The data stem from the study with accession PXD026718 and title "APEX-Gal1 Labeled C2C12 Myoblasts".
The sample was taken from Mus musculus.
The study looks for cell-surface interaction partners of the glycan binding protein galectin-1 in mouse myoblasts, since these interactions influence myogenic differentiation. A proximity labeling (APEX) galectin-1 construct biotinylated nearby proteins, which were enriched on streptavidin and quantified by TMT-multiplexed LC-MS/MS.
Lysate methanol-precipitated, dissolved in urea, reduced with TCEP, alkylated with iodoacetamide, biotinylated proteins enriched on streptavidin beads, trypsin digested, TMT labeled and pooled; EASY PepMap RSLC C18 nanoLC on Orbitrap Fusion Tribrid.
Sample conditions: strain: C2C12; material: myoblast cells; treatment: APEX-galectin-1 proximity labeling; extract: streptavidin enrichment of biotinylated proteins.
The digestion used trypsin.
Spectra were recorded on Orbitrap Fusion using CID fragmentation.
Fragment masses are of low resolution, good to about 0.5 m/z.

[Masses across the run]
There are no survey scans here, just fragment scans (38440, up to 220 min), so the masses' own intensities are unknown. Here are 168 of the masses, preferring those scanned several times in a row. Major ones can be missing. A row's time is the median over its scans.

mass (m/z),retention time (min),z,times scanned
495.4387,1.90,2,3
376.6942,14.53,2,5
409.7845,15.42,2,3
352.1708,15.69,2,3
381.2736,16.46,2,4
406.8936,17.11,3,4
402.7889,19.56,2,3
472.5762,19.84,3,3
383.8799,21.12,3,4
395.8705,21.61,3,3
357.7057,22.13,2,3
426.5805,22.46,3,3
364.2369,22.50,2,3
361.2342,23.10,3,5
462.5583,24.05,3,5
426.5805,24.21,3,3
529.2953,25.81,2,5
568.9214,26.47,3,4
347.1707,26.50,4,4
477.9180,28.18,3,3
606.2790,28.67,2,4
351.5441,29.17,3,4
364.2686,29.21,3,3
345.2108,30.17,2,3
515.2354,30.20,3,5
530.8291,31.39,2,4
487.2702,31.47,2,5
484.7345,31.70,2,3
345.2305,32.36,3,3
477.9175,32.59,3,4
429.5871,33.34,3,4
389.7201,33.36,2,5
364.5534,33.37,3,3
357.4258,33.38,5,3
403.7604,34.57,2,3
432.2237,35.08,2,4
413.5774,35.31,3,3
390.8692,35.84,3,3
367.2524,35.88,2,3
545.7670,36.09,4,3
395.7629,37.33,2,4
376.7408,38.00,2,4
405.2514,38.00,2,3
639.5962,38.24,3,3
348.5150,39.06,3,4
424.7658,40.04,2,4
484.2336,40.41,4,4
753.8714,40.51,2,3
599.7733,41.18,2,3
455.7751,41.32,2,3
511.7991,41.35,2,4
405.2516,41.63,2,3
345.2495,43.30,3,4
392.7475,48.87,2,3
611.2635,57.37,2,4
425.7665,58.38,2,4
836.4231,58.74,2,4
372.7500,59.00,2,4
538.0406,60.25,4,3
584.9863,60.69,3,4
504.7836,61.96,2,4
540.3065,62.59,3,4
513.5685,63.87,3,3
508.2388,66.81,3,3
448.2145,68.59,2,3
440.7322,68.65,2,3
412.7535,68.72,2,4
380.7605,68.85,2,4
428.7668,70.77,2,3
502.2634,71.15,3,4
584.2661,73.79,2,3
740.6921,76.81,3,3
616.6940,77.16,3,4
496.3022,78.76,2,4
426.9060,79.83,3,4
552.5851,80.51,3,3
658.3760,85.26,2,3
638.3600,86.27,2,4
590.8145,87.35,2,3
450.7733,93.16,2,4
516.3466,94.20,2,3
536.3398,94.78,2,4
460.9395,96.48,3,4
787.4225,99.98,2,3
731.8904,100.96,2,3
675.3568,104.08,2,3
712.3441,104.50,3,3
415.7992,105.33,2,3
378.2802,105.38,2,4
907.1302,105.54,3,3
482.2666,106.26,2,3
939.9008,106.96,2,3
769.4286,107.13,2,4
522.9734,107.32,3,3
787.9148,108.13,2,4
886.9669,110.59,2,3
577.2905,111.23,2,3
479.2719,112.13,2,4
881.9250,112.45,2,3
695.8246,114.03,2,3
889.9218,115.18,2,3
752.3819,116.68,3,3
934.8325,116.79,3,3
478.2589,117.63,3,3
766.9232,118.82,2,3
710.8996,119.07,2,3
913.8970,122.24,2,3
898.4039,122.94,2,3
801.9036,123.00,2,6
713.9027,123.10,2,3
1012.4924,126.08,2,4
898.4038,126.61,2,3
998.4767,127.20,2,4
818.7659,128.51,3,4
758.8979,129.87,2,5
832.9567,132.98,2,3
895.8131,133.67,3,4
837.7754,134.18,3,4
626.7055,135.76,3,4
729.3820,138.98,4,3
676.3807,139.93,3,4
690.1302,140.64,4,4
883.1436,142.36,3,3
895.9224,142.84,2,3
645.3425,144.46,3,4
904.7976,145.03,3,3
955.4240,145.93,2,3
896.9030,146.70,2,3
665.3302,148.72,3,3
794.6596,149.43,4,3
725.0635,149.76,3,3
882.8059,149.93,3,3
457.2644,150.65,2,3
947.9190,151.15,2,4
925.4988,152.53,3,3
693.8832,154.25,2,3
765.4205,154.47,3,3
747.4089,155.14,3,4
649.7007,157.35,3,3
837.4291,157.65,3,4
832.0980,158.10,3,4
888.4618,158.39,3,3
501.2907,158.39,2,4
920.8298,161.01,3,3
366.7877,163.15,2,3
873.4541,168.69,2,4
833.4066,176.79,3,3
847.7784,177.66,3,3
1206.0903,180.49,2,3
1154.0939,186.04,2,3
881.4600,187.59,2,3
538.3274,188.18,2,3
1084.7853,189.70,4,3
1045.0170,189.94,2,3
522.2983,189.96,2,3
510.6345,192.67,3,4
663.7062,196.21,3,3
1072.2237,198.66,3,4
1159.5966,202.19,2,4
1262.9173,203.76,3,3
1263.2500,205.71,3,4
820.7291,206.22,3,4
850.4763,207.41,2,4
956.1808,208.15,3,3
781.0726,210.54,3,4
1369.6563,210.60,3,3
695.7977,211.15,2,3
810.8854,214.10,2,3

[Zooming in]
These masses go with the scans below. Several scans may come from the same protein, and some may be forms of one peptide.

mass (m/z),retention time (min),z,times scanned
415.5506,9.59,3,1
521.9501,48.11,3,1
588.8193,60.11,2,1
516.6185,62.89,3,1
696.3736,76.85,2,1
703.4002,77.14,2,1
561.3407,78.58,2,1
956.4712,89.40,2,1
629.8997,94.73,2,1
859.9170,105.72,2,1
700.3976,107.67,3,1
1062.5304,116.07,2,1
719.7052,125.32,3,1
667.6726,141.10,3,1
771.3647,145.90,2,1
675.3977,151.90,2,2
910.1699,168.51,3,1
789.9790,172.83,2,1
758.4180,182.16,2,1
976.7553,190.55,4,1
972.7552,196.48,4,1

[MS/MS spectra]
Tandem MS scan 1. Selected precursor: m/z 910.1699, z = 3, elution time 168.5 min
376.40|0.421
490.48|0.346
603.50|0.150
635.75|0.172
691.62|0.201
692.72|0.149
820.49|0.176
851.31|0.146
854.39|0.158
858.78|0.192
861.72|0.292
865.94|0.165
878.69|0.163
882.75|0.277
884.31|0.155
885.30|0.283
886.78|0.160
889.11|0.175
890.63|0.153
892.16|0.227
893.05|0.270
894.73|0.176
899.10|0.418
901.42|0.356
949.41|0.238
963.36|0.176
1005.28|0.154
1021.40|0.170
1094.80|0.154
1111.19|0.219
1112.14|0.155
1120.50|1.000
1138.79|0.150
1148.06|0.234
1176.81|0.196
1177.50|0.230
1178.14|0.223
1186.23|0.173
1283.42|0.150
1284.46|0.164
Top hit: K[TMT6plex]TPMGIILDALEQQEDNINK[TMT6plex]
How sure: 80%
Could also be: something unlisted, probability 20%
Source protein: PRA1 family protein 3 (Arl6ip5, Q8R5J9), if the peptide is right
What each peak is:
376.40,y1
490.48,y2
603.50,y3
635.75,b10++
820.49,b13++
884.31,b14++
949.41,b15++
1021.40,y16++
1111.19,b18-H2O++
1120.50,b18++
1186.23,y19++

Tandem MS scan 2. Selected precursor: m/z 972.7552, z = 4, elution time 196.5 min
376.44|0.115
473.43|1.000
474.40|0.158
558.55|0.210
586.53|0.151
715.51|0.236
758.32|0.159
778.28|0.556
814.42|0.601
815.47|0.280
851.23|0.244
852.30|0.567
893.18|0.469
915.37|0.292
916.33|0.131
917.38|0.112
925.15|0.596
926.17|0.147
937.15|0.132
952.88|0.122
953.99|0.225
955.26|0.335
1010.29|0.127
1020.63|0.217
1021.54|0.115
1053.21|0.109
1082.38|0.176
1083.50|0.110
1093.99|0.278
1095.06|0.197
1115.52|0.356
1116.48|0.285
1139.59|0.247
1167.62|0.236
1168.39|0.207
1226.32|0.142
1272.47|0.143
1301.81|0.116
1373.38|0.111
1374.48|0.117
Top hit: TPTQMVGVTPC[Carbamidomethyl]VSGPLEDGLFFPGSEGVVTLELPK[TMT6plex]
How sure: 90%
Could also be: none
Source protein: Laminin subunit alpha-5 (Lama5, Q61001)
What each peak is:
376.44,y1
473.43,y2
474.40,y2 M+1
586.53,y3
715.51,y4 or b7
778.28,y13++
814.42,b8
815.47,b8 M+1
915.37,b9
916.33,b9 M+1
925.15,y15++
955.26,b19-H2O++
1010.29,y17++
1020.63,b20++
1093.99,b21++
1167.62,b22++

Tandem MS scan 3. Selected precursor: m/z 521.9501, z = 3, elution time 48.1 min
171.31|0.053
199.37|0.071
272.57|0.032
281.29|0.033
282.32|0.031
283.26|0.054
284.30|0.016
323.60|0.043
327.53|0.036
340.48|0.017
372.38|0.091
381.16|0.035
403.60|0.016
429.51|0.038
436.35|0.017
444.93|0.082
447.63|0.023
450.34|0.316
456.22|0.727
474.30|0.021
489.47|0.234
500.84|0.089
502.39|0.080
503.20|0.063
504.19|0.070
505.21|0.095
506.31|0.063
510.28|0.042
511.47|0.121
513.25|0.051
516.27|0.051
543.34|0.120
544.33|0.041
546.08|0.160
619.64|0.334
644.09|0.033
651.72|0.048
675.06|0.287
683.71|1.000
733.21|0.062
Top hit: VVQM[Oxidation]SNEDIK[TMT6plex]R
How sure: 99%
Could also be: none
Source protein: Ephrin type-A receptor 2 (Epha2, Q03145)
What each peak is:
281.29,b5++
456.22,y9+++ or b4-H2O
474.30,b4
502.39,y6++
543.34,b5-H2O
544.33,b5-H2O M+1
546.08,y7++
619.64,y8++
683.71,y9++

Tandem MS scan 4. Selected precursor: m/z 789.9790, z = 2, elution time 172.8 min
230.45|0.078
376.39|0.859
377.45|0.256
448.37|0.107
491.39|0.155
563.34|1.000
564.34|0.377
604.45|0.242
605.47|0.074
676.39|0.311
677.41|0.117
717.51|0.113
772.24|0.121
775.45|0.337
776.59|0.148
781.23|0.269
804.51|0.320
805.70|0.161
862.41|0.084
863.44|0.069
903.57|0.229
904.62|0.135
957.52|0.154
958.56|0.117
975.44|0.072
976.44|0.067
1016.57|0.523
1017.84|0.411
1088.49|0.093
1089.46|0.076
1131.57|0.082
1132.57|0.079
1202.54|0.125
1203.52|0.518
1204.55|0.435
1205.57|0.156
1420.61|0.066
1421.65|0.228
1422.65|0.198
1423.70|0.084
Top hit: [TMT6plex]-FADIVSILDK[TMT6plex]
How sure: 99%
Could also be: none
Source protein: Ephrin type-A receptor 2 (Epha2, Q03145)
What each peak is:
376.39,y1
377.45,y1 M+1
448.37,b2
491.39,y2
563.34,b3
564.34,b3 M+1
604.45,y3
605.47,y3 M+1
676.39,b4
677.41,b4 M+1
717.51,y4
775.45,b5
776.59,b5 M+1
781.23,p-H2O++
804.51,y5
805.70,y5 M+1
862.41,b6
903.57,y6
904.62,y6 M+1
957.52,b7-H2O
958.56,b7-H2O M+1
975.44,b7
1016.57,y7
1088.49,b8
1089.46,b8 M+1
1131.57,y8
1202.54,y9
1203.52,b9
1204.55,b9 M+1

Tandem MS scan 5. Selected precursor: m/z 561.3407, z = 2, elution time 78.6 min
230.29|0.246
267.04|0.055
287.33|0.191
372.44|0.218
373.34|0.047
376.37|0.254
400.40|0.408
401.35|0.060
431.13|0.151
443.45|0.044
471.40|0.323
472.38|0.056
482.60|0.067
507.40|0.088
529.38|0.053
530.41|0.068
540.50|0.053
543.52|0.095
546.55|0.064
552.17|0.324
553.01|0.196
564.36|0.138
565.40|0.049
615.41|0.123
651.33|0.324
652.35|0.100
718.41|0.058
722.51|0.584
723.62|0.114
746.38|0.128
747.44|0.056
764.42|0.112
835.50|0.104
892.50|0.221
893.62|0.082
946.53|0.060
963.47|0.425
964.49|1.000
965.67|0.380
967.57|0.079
Top hit: [TMT6plex]-GIASGMK[TMT6plex]
How sure: 99%
Could also be: none
Source protein: Ephrin type-A receptor 2 (Epha2, Q03145) (or a close relative)
What each peak is:
287.33,b1
372.44,a2
376.37,y1
400.40,b2
401.35,b2 M+1
443.45,a3
471.40,b3
472.38,b3 M+1
507.40,y2
530.41,a4
540.50,b4-H2O
552.17,p-H2O++
564.36,y3
565.40,y3 M+1
615.41,b5
651.33,y4
652.35,y4 M+1
718.41,a6
722.51,y5
723.62,y5 M+1
746.38,b6
747.44,b6 M+1
835.50,y6

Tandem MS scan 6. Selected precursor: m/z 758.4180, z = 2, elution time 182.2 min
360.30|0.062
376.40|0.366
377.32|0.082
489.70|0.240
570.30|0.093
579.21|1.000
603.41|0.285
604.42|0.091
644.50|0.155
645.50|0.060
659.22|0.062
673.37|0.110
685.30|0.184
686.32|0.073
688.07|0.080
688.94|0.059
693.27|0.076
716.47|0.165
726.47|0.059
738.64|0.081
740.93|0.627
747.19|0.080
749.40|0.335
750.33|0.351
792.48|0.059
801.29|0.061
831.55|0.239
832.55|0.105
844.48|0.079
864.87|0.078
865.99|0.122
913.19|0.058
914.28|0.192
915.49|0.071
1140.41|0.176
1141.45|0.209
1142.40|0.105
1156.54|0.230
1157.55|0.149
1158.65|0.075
Top hit: [TMT6plex]-EM[Oxidation]PFYINK[TMT6plex]
How sure: 85%
Could also be: something unlisted, probability 15%
Source protein: R86 (Serpinb9b, Q9DAV6)
What each peak is:
376.40,y1
377.32,y1 M+1
579.21,y7++
603.41,y3 or b3
749.40,p-H2O++
750.33,b4
1140.41,b7

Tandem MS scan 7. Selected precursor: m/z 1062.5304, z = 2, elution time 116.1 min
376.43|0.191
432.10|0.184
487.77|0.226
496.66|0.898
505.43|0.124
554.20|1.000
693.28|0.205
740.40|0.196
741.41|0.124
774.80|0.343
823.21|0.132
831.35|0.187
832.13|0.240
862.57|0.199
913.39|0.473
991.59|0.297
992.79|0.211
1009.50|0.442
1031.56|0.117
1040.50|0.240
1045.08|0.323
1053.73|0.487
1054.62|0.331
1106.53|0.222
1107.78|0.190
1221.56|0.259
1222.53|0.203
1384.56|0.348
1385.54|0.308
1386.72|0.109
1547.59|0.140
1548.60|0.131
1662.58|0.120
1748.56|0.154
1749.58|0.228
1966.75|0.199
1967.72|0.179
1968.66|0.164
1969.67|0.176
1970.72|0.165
Top hit: unassigned

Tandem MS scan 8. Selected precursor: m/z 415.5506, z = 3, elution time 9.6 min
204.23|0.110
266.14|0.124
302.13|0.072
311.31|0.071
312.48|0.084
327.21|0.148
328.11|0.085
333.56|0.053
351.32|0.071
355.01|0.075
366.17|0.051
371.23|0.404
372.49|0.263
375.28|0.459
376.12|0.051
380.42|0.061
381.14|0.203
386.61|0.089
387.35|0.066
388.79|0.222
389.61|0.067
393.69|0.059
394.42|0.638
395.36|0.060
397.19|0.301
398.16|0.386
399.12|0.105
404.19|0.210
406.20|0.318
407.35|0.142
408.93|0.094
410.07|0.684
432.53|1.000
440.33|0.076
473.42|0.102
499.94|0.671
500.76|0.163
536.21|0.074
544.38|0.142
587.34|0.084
Top hit: DK[TMT6plex]ANM[Oxidation]QHR
How sure: 99%
Could also be: none
Source protein: Heterogeneous nuclear ribonucleoprotein H (Hnrnph1, O35737) (or a close relative)
What each peak is:
312.48,y2
351.32,y5++
394.42,b5-H2O++
440.33,y3
473.42,b2
544.38,b3
587.34,y4

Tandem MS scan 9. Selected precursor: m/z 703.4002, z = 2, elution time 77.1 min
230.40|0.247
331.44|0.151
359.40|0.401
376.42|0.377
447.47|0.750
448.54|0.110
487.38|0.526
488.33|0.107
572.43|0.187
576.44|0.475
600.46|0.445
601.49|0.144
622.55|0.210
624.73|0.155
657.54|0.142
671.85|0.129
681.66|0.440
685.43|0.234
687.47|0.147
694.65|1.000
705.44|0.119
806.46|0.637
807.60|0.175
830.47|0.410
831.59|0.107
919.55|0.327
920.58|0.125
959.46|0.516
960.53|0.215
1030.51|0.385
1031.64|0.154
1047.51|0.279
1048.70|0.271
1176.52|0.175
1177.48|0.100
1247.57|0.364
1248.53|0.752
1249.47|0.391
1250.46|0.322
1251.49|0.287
Top hit: [TMT6plex]-EQLTEEAK[TMT6plex]
How sure: 99%
Could also be: none
Source protein: DnaJ homolog subfamily B member 11 (Dnajb11, Q99KV1)
What each peak is:
331.44,a1
359.40,b1
376.42,y1
447.47,y2
448.54,y2 M+1
487.38,b2
488.33,b2 M+1
572.43,a3
576.44,y3
600.46,b3
601.49,b3 M+1
687.47,y4-H2O
694.65,p-H2O++
705.44,y4
806.46,y5
807.60,y5 M+1
830.47,b5
831.59,b5 M+1
919.55,y6
920.58,y6 M+1
959.46,b6
960.53,b6 M+1
1030.51,b7
1031.64,b7 M+1
1047.51,y7

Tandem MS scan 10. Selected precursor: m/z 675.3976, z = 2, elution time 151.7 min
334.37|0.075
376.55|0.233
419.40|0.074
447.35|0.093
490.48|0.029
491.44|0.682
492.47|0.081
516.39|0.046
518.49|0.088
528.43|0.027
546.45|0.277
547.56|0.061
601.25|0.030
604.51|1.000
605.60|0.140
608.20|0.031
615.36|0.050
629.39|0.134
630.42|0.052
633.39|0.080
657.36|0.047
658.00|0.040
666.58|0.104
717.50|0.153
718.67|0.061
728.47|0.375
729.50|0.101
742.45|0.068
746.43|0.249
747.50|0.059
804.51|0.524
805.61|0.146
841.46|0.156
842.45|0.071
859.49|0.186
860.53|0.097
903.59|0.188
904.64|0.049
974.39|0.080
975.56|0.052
Relative to scan 4, this peptide measures about 229.16 Da lighter. Recurring here: scan 4's y1, y2, y3, y4, y5 and y6. Moved by the same mass: scan 4's b3 to 334.37, b4 to 447.35, b5 to 546.45, b6 to 633.39, b7 to 746.43.
Top hit: FADIVSILDK[TMT6plex]
How sure: 99%
Could also be: none
Source protein: Ephrin type-A receptor 2 (Epha2, Q03145)
What each peak is:
334.37,b3
376.55,y1
419.40,a4
447.35,b4
491.44,y2
492.47,y2 M+1
528.43,b5-H2O
546.45,b5
547.56,b5 M+1
604.51,y3
605.60,y3 M+1
615.36,b6-H2O
633.39,b6
666.58,p-H2O++
717.50,y4
718.67,y4 M+1
728.47,b7-H2O
729.50,b7-H2O M+1
746.43,b7
747.50,b7 M+1
804.51,y5
805.61,y5 M+1
841.46,b8-H2O
842.45,b8-H2O M+1
859.49,b8
860.53,b8 M+1
903.59,y6
904.64,y6 M+1
974.39,b9
975.56,b9 M+1

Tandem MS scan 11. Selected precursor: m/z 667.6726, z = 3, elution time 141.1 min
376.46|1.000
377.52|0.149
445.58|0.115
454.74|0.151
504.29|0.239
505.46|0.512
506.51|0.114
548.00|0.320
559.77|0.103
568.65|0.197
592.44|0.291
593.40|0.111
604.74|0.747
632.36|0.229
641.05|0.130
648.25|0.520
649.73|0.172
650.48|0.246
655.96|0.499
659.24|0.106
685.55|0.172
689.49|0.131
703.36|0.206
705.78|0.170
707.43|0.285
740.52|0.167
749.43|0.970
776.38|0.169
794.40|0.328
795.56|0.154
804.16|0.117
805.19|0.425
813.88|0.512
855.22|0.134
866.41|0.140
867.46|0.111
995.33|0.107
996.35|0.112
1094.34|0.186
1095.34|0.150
Top hit: FQDLGAAYEVLSDSEK[TMT6plex]
How sure: 99%
Could also be: none
Source protein: DnaJ homolog subfamily B member 11 (Dnajb11, Q99KV1)
What each peak is:
376.46,y1
377.52,y1 M+1
504.29,b4
505.46,y2
506.51,y2 M+1
548.00,b10++
568.65,y8++
592.44,y3
593.40,y3 M+1
604.74,b11++
632.36,b6
641.05,y9-H2O++
648.25,b12++
685.55,y10++
689.49,y4-H2O
703.36,b7
707.43,y4
794.40,y5
795.56,y5 M+1
866.41,b8

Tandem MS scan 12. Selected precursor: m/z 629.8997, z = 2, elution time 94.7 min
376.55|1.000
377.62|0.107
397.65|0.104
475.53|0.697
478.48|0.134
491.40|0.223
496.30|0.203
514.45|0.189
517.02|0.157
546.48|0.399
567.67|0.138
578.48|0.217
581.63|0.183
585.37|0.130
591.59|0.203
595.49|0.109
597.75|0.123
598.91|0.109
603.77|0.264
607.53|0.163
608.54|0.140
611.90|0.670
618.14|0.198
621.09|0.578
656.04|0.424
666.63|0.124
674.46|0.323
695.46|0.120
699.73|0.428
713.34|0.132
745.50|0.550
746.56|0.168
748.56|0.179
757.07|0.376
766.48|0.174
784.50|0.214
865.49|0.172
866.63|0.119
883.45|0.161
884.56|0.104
Top hit: LLSTVAQAVK[TMT6plex]
How sure: 99%
Could also be: none
Source protein: Protein disulfide-isomerase A5 (Pdia5, Q921X9)
What each peak is:
376.55,y1
377.62,y1 M+1
475.53,y2
496.30,b5-H2O
514.45,b5
517.02,y8++
546.48,y3
585.37,b6
621.09,p-H2O++
674.46,y4
695.46,b7-H2O
713.34,b7
745.50,y5
746.56,y5 M+1
766.48,b8-H2O
784.50,b8
865.49,b9-H2O
866.63,b9-H2O M+1
883.45,b9
884.56,b9 M+1

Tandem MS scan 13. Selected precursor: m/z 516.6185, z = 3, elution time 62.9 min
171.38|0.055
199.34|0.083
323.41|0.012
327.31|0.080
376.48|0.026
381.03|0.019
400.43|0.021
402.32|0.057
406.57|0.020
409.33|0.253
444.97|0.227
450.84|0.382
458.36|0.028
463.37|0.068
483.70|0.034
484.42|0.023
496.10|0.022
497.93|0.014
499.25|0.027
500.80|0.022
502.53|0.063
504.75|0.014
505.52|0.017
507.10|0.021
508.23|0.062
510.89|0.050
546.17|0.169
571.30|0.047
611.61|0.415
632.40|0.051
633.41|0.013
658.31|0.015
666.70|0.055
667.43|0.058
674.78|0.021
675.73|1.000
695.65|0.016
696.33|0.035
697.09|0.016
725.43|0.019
Against scan 3, this peptide measures about 15.99 Da lighter. The peaks in common include that scan's y6++ and y7++. Moved by the same mass, divided by the ion's charge: that scan's b4 to 458.36, y8++ to 611.61, y9++ to 675.73.
Top hit: VVQMSNEDIK[TMT6plex]R
How sure: 99%
Could also be: none
Source protein: Ephrin type-A receptor 2 (Epha2, Q03145)
What each peak is:
171.38,a2
199.34,b2
327.31,b3
450.84,y9+++
458.36,b4
502.53,y6++
546.17,y7++
611.61,y8++
675.73,y9++

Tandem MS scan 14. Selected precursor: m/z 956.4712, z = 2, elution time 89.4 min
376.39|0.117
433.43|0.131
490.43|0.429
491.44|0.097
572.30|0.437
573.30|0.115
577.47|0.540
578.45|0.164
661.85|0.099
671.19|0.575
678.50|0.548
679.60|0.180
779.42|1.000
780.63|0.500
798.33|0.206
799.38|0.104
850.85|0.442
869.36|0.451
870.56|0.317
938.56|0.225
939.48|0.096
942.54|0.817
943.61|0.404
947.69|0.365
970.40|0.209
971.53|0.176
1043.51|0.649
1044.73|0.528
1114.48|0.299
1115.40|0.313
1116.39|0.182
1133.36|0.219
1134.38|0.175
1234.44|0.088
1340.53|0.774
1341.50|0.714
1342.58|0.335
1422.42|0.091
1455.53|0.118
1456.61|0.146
Top hit: VLEDDPEATYTTSGGK[TMT6plex]
How sure: 99%
Could also be: none
Source protein: Ephrin type-A receptor 2 (Epha2, Q03145)
What each peak is:
376.39,y1
433.43,y2
490.43,y3
491.44,y3 M+1
572.30,b5
573.30,b5 M+1
577.47,y4
578.45,y4 M+1
661.85,y11-H2O++
671.19,y11++
678.50,y5
679.60,y5 M+1
779.42,y6
798.33,b7
799.38,b7 M+1
850.85,y14++
869.36,b8
870.56,b8 M+1
942.54,y7
943.61,y7 M+1
947.69,p-H2O++
970.40,b9
1043.51,y8
1114.48,y9
1115.40,b10-H2O
1116.39,b10-H2O M+1
1133.36,b10
1134.38,b10 M+1
1234.44,b11
1340.53,y11
1341.50,y11 M+1
1422.42,b13
1455.53,y12

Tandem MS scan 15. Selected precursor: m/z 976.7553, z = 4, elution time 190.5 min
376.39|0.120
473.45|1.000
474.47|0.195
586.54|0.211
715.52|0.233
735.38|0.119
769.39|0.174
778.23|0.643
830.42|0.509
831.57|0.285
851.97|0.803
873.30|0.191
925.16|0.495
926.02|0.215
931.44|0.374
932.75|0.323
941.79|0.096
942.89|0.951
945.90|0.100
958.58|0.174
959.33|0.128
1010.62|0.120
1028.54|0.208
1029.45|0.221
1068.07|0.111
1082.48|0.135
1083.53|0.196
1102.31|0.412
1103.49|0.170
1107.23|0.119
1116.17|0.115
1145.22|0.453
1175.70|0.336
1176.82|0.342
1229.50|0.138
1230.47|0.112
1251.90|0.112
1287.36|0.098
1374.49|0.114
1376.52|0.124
Against scan 2, this peptide measures about 16.00 Da heavier. The peaks in common include scan 2's y1, y2, y3, y13++ and y15++. Moved by the same mass, divided by the ion's charge: that scan's b8 to 830.42, b9 to 931.44, b21++ to 1102.31, b22++ to 1175.70.
Top hit: TPTQM[Oxidation]VGVTPC[Carbamidomethyl]VSGPLEDGLFFPGSEGVVTLELPK[TMT6plex]
How sure: 85%
Could also be: TP[Oxidation]TQMVGVTPC[Carbamidomethyl]VSGPLEDGLFFPGSEGVVTLELPK[TMT6plex], probability 5%
Source protein: Laminin subunit alpha-5 (Lama5, Q61001)
What each peak is for the first candidate:
376.39,y1
473.45,y2
474.47,y2 M+1
586.54,y3
715.52,y4
778.23,y13++
830.42,b8
831.57,b8 M+1
851.97,y14++
925.16,y15++
931.44,b9
1028.54,b10 or b20++
1068.07,y18++
1102.31,b21++
1175.70,b22++
1287.36,b25-H2O++

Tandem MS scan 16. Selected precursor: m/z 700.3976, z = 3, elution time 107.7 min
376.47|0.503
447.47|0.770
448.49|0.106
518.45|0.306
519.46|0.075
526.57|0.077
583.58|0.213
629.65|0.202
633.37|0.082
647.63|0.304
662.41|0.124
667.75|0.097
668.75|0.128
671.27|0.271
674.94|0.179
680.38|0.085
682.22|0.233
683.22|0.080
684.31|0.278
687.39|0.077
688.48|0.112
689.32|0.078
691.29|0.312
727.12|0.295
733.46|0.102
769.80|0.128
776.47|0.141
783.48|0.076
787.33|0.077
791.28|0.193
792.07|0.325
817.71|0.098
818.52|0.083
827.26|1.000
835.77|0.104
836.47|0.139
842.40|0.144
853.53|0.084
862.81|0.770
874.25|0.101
Top hit: SAYYK[TMT6plex]PLLSAEEAAK[TMT6plex]
How sure: 99%
Could also be: none
Source protein: Staphylococcal nuclease domain-containing protein 1 (Snd1, Q78PY7)
What each peak is:
376.47,y1
447.47,y2
448.49,y2 M+1
518.45,y3
519.46,y3 M+1
583.58,b8++
629.65,y10++
647.63,y4
662.41,b10++
727.12,b11++
776.47,y5
827.26,b13++
842.40,b5
862.81,b14++

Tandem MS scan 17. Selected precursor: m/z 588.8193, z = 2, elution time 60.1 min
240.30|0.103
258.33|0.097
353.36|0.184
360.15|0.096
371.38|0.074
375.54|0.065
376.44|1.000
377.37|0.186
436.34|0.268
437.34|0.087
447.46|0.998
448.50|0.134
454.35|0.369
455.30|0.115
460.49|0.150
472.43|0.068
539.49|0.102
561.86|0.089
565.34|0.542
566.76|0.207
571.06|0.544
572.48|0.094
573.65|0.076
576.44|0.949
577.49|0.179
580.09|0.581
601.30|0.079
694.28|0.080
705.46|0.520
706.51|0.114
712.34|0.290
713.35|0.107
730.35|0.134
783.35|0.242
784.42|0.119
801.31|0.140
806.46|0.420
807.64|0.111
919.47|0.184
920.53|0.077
Against scan 9, the neutral mass is about 229.16 Da lighter. Shared peaks include that scan's y1, y2, y3, y4, y5 and y6. Shifted by that mass: that scan's b2 to 258.33, b3 to 371.38, b5 to 601.30, b6 to 730.35, b7 to 801.31.
Top hit: EQLTEEAK[TMT6plex]
How sure: 99%
Could also be: none
Source protein: DnaJ homolog subfamily B member 11 (Dnajb11, Q99KV1)
What each peak is:
240.30,b2-H2O
258.33,b2
353.36,b3-H2O or y4++
371.38,b3
376.44,y1
377.37,y1 M+1
447.46,y2
448.50,y2 M+1
454.35,b4-H2O
455.30,b4-H2O M+1
460.49,y6++
472.43,b4
576.44,y3
577.49,y3 M+1
580.09,p-H2O++
601.30,b5
705.46,y4
706.51,y4 M+1
712.34,b6-H2O
730.35,b6
783.35,b7-H2O
801.31,b7
806.46,y5
807.64,y5 M+1
919.47,y6
920.53,y6 M+1

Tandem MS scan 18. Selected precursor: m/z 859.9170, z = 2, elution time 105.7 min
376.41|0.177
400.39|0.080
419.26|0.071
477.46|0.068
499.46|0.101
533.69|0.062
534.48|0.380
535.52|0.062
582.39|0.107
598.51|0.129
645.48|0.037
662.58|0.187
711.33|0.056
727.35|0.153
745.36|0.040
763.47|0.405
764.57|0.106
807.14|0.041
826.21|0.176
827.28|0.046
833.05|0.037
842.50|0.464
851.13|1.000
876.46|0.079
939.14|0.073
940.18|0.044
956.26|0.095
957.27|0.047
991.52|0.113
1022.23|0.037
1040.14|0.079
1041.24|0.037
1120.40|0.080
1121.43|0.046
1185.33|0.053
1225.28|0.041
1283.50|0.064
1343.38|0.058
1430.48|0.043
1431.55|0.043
Top hit: QC[Carbamidomethyl]FYEDITQGTK[TMT6plex]
How sure: 99%
Could also be: none
Source protein: Transmembrane emp24 domain-containing protein 7 (Tmed7, D3YZZ5)
What each peak is:
376.41,y1
419.26,b3-NH3
477.46,y2
534.48,y3
535.52,y3 M+1
582.39,b4-NH3
645.48,y4-NH3
662.58,y4
711.33,b5-NH3
745.36,y5-H2O
763.47,y5
764.57,y5 M+1
826.21,b6-NH3
827.28,b6-NH3 M+1
851.13,p-H2O++
876.46,y6
956.26,b7
957.27,b7 M+1
991.52,y7
1120.40,y8
1121.43,y8 M+1
1185.33,b9
1283.50,y9
1343.38,b11

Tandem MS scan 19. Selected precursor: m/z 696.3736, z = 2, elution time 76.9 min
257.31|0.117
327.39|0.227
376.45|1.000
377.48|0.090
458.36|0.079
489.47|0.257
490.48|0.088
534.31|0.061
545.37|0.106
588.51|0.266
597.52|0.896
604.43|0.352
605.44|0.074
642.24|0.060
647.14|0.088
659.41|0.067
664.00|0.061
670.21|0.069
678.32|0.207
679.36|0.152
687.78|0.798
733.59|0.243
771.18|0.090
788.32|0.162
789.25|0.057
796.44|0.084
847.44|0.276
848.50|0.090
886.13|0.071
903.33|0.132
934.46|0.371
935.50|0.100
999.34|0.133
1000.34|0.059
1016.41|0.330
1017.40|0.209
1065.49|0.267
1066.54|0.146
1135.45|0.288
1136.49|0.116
Compared with scan 13, this peptide measures about 156.10 Da lighter. Shared peaks include that scan's b3 and b4. Moved by the same mass, divided by the ion's charge: scan 13's y9++ to 597.52 (y8++ here).
Top hit: VVQMSNEDIK[TMT6plex]
How sure: 99%
Could also be: none
Source protein: Ephrin type-A receptor 2 (Epha2, Q03145)
What each peak is:
327.39,b3
376.45,y1
377.48,y1 M+1
458.36,b4
489.47,y2
490.48,y2 M+1
545.37,b5
588.51,y8-H2O++
597.52,y8++
604.43,y3
605.44,y3 M+1
642.24,b6-NH3
647.14,y9++
659.41,b6
687.78,p-H2O++
733.59,y4
788.32,b7
789.25,b7 M+1
847.44,y5
848.50,y5 M+1
903.33,b8
934.46,y6
935.50,y6 M+1
999.34,b9-NH3
1000.34,b9-NH3 M+1
1016.41,b9
1017.40,b9 M+1
1065.49,y7
1066.54,y7 M+1

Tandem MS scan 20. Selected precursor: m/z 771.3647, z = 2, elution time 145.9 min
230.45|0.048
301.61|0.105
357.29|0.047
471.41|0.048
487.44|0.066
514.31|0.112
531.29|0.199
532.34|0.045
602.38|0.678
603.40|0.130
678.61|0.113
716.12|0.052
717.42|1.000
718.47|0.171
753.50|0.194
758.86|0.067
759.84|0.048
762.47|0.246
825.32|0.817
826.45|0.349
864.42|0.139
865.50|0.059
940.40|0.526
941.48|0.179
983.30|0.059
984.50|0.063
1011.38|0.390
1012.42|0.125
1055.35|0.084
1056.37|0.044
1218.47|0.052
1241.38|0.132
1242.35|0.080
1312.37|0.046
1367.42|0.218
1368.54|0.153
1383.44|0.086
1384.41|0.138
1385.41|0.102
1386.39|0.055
Top hit: [TMT6plex]-AWDDFFPGSDR
How sure: 99%
Could also be: none
Source protein: PRA1 family protein 3 (Arl6ip5, Q8R5J9)
What each peak is:
487.44,b2
514.31,y5-NH3
531.29,y5
532.34,y5 M+1
602.38,b3
603.40,b3 M+1
678.61,y6
717.42,b4
718.47,b4 M+1
762.47,p-H2O++
825.32,y7
826.45,y7 M+1
864.42,b5
865.50,b5 M+1
940.40,y8
941.48,y8 M+1
1011.38,b6
1012.42,b6 M+1
1055.35,y9
1056.37,y9 M+1
1241.38,y10
1242.35,y10 M+1
1367.42,b10
1368.54,b10 M+1

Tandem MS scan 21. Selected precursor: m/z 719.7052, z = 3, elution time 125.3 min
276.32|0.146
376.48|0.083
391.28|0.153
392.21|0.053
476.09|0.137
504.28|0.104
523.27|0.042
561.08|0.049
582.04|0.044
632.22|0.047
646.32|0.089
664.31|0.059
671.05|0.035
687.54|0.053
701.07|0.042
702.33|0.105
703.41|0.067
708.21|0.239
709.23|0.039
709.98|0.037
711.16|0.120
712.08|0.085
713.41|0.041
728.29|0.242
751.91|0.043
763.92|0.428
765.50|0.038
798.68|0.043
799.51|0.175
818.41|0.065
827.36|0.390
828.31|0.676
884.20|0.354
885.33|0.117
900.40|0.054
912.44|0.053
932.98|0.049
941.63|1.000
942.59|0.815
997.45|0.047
Compared with scan 11, this peptide measures about 156.10 Da heavier. The peaks in common include scan 11's b4 and b6. Shifted by that mass, divided by the ion's charge: that scan's y8++ to 646.32 (y9++ here).
Top hit: FQDLGAAYEVLSDSEK[TMT6plex]R
How sure: 99%
Could also be: none
Source protein: DnaJ homolog subfamily B member 11 (Dnajb11, Q99KV1)
What each peak is:
276.32,b2
391.28,b3
392.21,b3 M+1
476.09,y6++
504.28,b4
582.04,y8++
632.22,b6
646.32,y9++
728.29,y10++
827.36,y13++
884.20,y14++
941.63,y15++

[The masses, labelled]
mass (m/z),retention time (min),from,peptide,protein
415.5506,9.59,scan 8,DK[TMT6plex]ANM[Oxidation]QHR,Hnrnph1 (or a close relative)
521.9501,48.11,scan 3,VVQM[Oxidation]SNEDIK[TMT6plex]R,Epha2
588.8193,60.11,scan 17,EQLTEEAK[TMT6plex],Dnajb11
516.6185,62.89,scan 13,VVQMSNEDIK[TMT6plex]R,Epha2
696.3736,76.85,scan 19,VVQMSNEDIK[TMT6plex],Epha2
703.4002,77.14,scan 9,[TMT6plex]-EQLTEEAK[TMT6plex],Dnajb11
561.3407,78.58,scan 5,[TMT6plex]-GIASGMK[TMT6plex],Epha2 (or a close relative)
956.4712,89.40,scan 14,VLEDDPEATYTTSGGK[TMT6plex],Epha2
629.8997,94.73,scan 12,LLSTVAQAVK[TMT6plex],Pdia5
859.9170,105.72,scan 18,QC[Carbamidomethyl]FYEDITQGTK[TMT6plex],Tmed7
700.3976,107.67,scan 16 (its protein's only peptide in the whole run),SAYYK[TMT6plex]PLLSAEEAAK[TMT6plex],Snd1 (rests on one peptide)
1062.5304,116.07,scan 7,unknown,-
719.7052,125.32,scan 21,FQDLGAAYEVLSDSEK[TMT6plex]R,Dnajb11
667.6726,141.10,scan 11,FQDLGAAYEVLSDSEK[TMT6plex],Dnajb11
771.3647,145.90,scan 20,[TMT6plex]-AWDDFFPGSDR,Arl6ip5
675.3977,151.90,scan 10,FADIVSILDK[TMT6plex],Epha2
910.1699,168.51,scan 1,K[TMT6plex]TPMGIILDALEQQEDNINK[TMT6plex] (uncertain),"Arl6ip5, if the peptide is right"
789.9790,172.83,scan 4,[TMT6plex]-FADIVSILDK[TMT6plex],Epha2
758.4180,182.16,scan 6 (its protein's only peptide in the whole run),[TMT6plex]-EM[Oxidation]PFYINK[TMT6plex],Serpinb9b (rests on one peptide)
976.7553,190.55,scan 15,TPTQM[Oxidation]VGVTPC[Carbamidomethyl]VSGPLEDGLFFPGSEGVVTLELPK[TMT6plex] (site uncertain),Lama5
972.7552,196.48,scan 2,TPTQMVGVTPC[Carbamidomethyl]VSGPLEDGLFFPGSEGVVTLELPK[TMT6plex],Lama5

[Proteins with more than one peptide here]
- Scans 3, 4, 5, 10, 13, 14 and 19: 5 peptides of Ephrin type-A receptor 2 (Epha2, Q03145). These scans cover residues 723-729, 764-779, 865-874 and 937-947 of its 977 residues. 1 of the peptides could also come from a close relative.
- Scans 9, 11, 17 and 21: 3 peptides of DnaJ homolog subfamily B member 11 (Dnajb11, Q99KV1). These scans cover residues 67-83 and 329-336 of its 358 residues.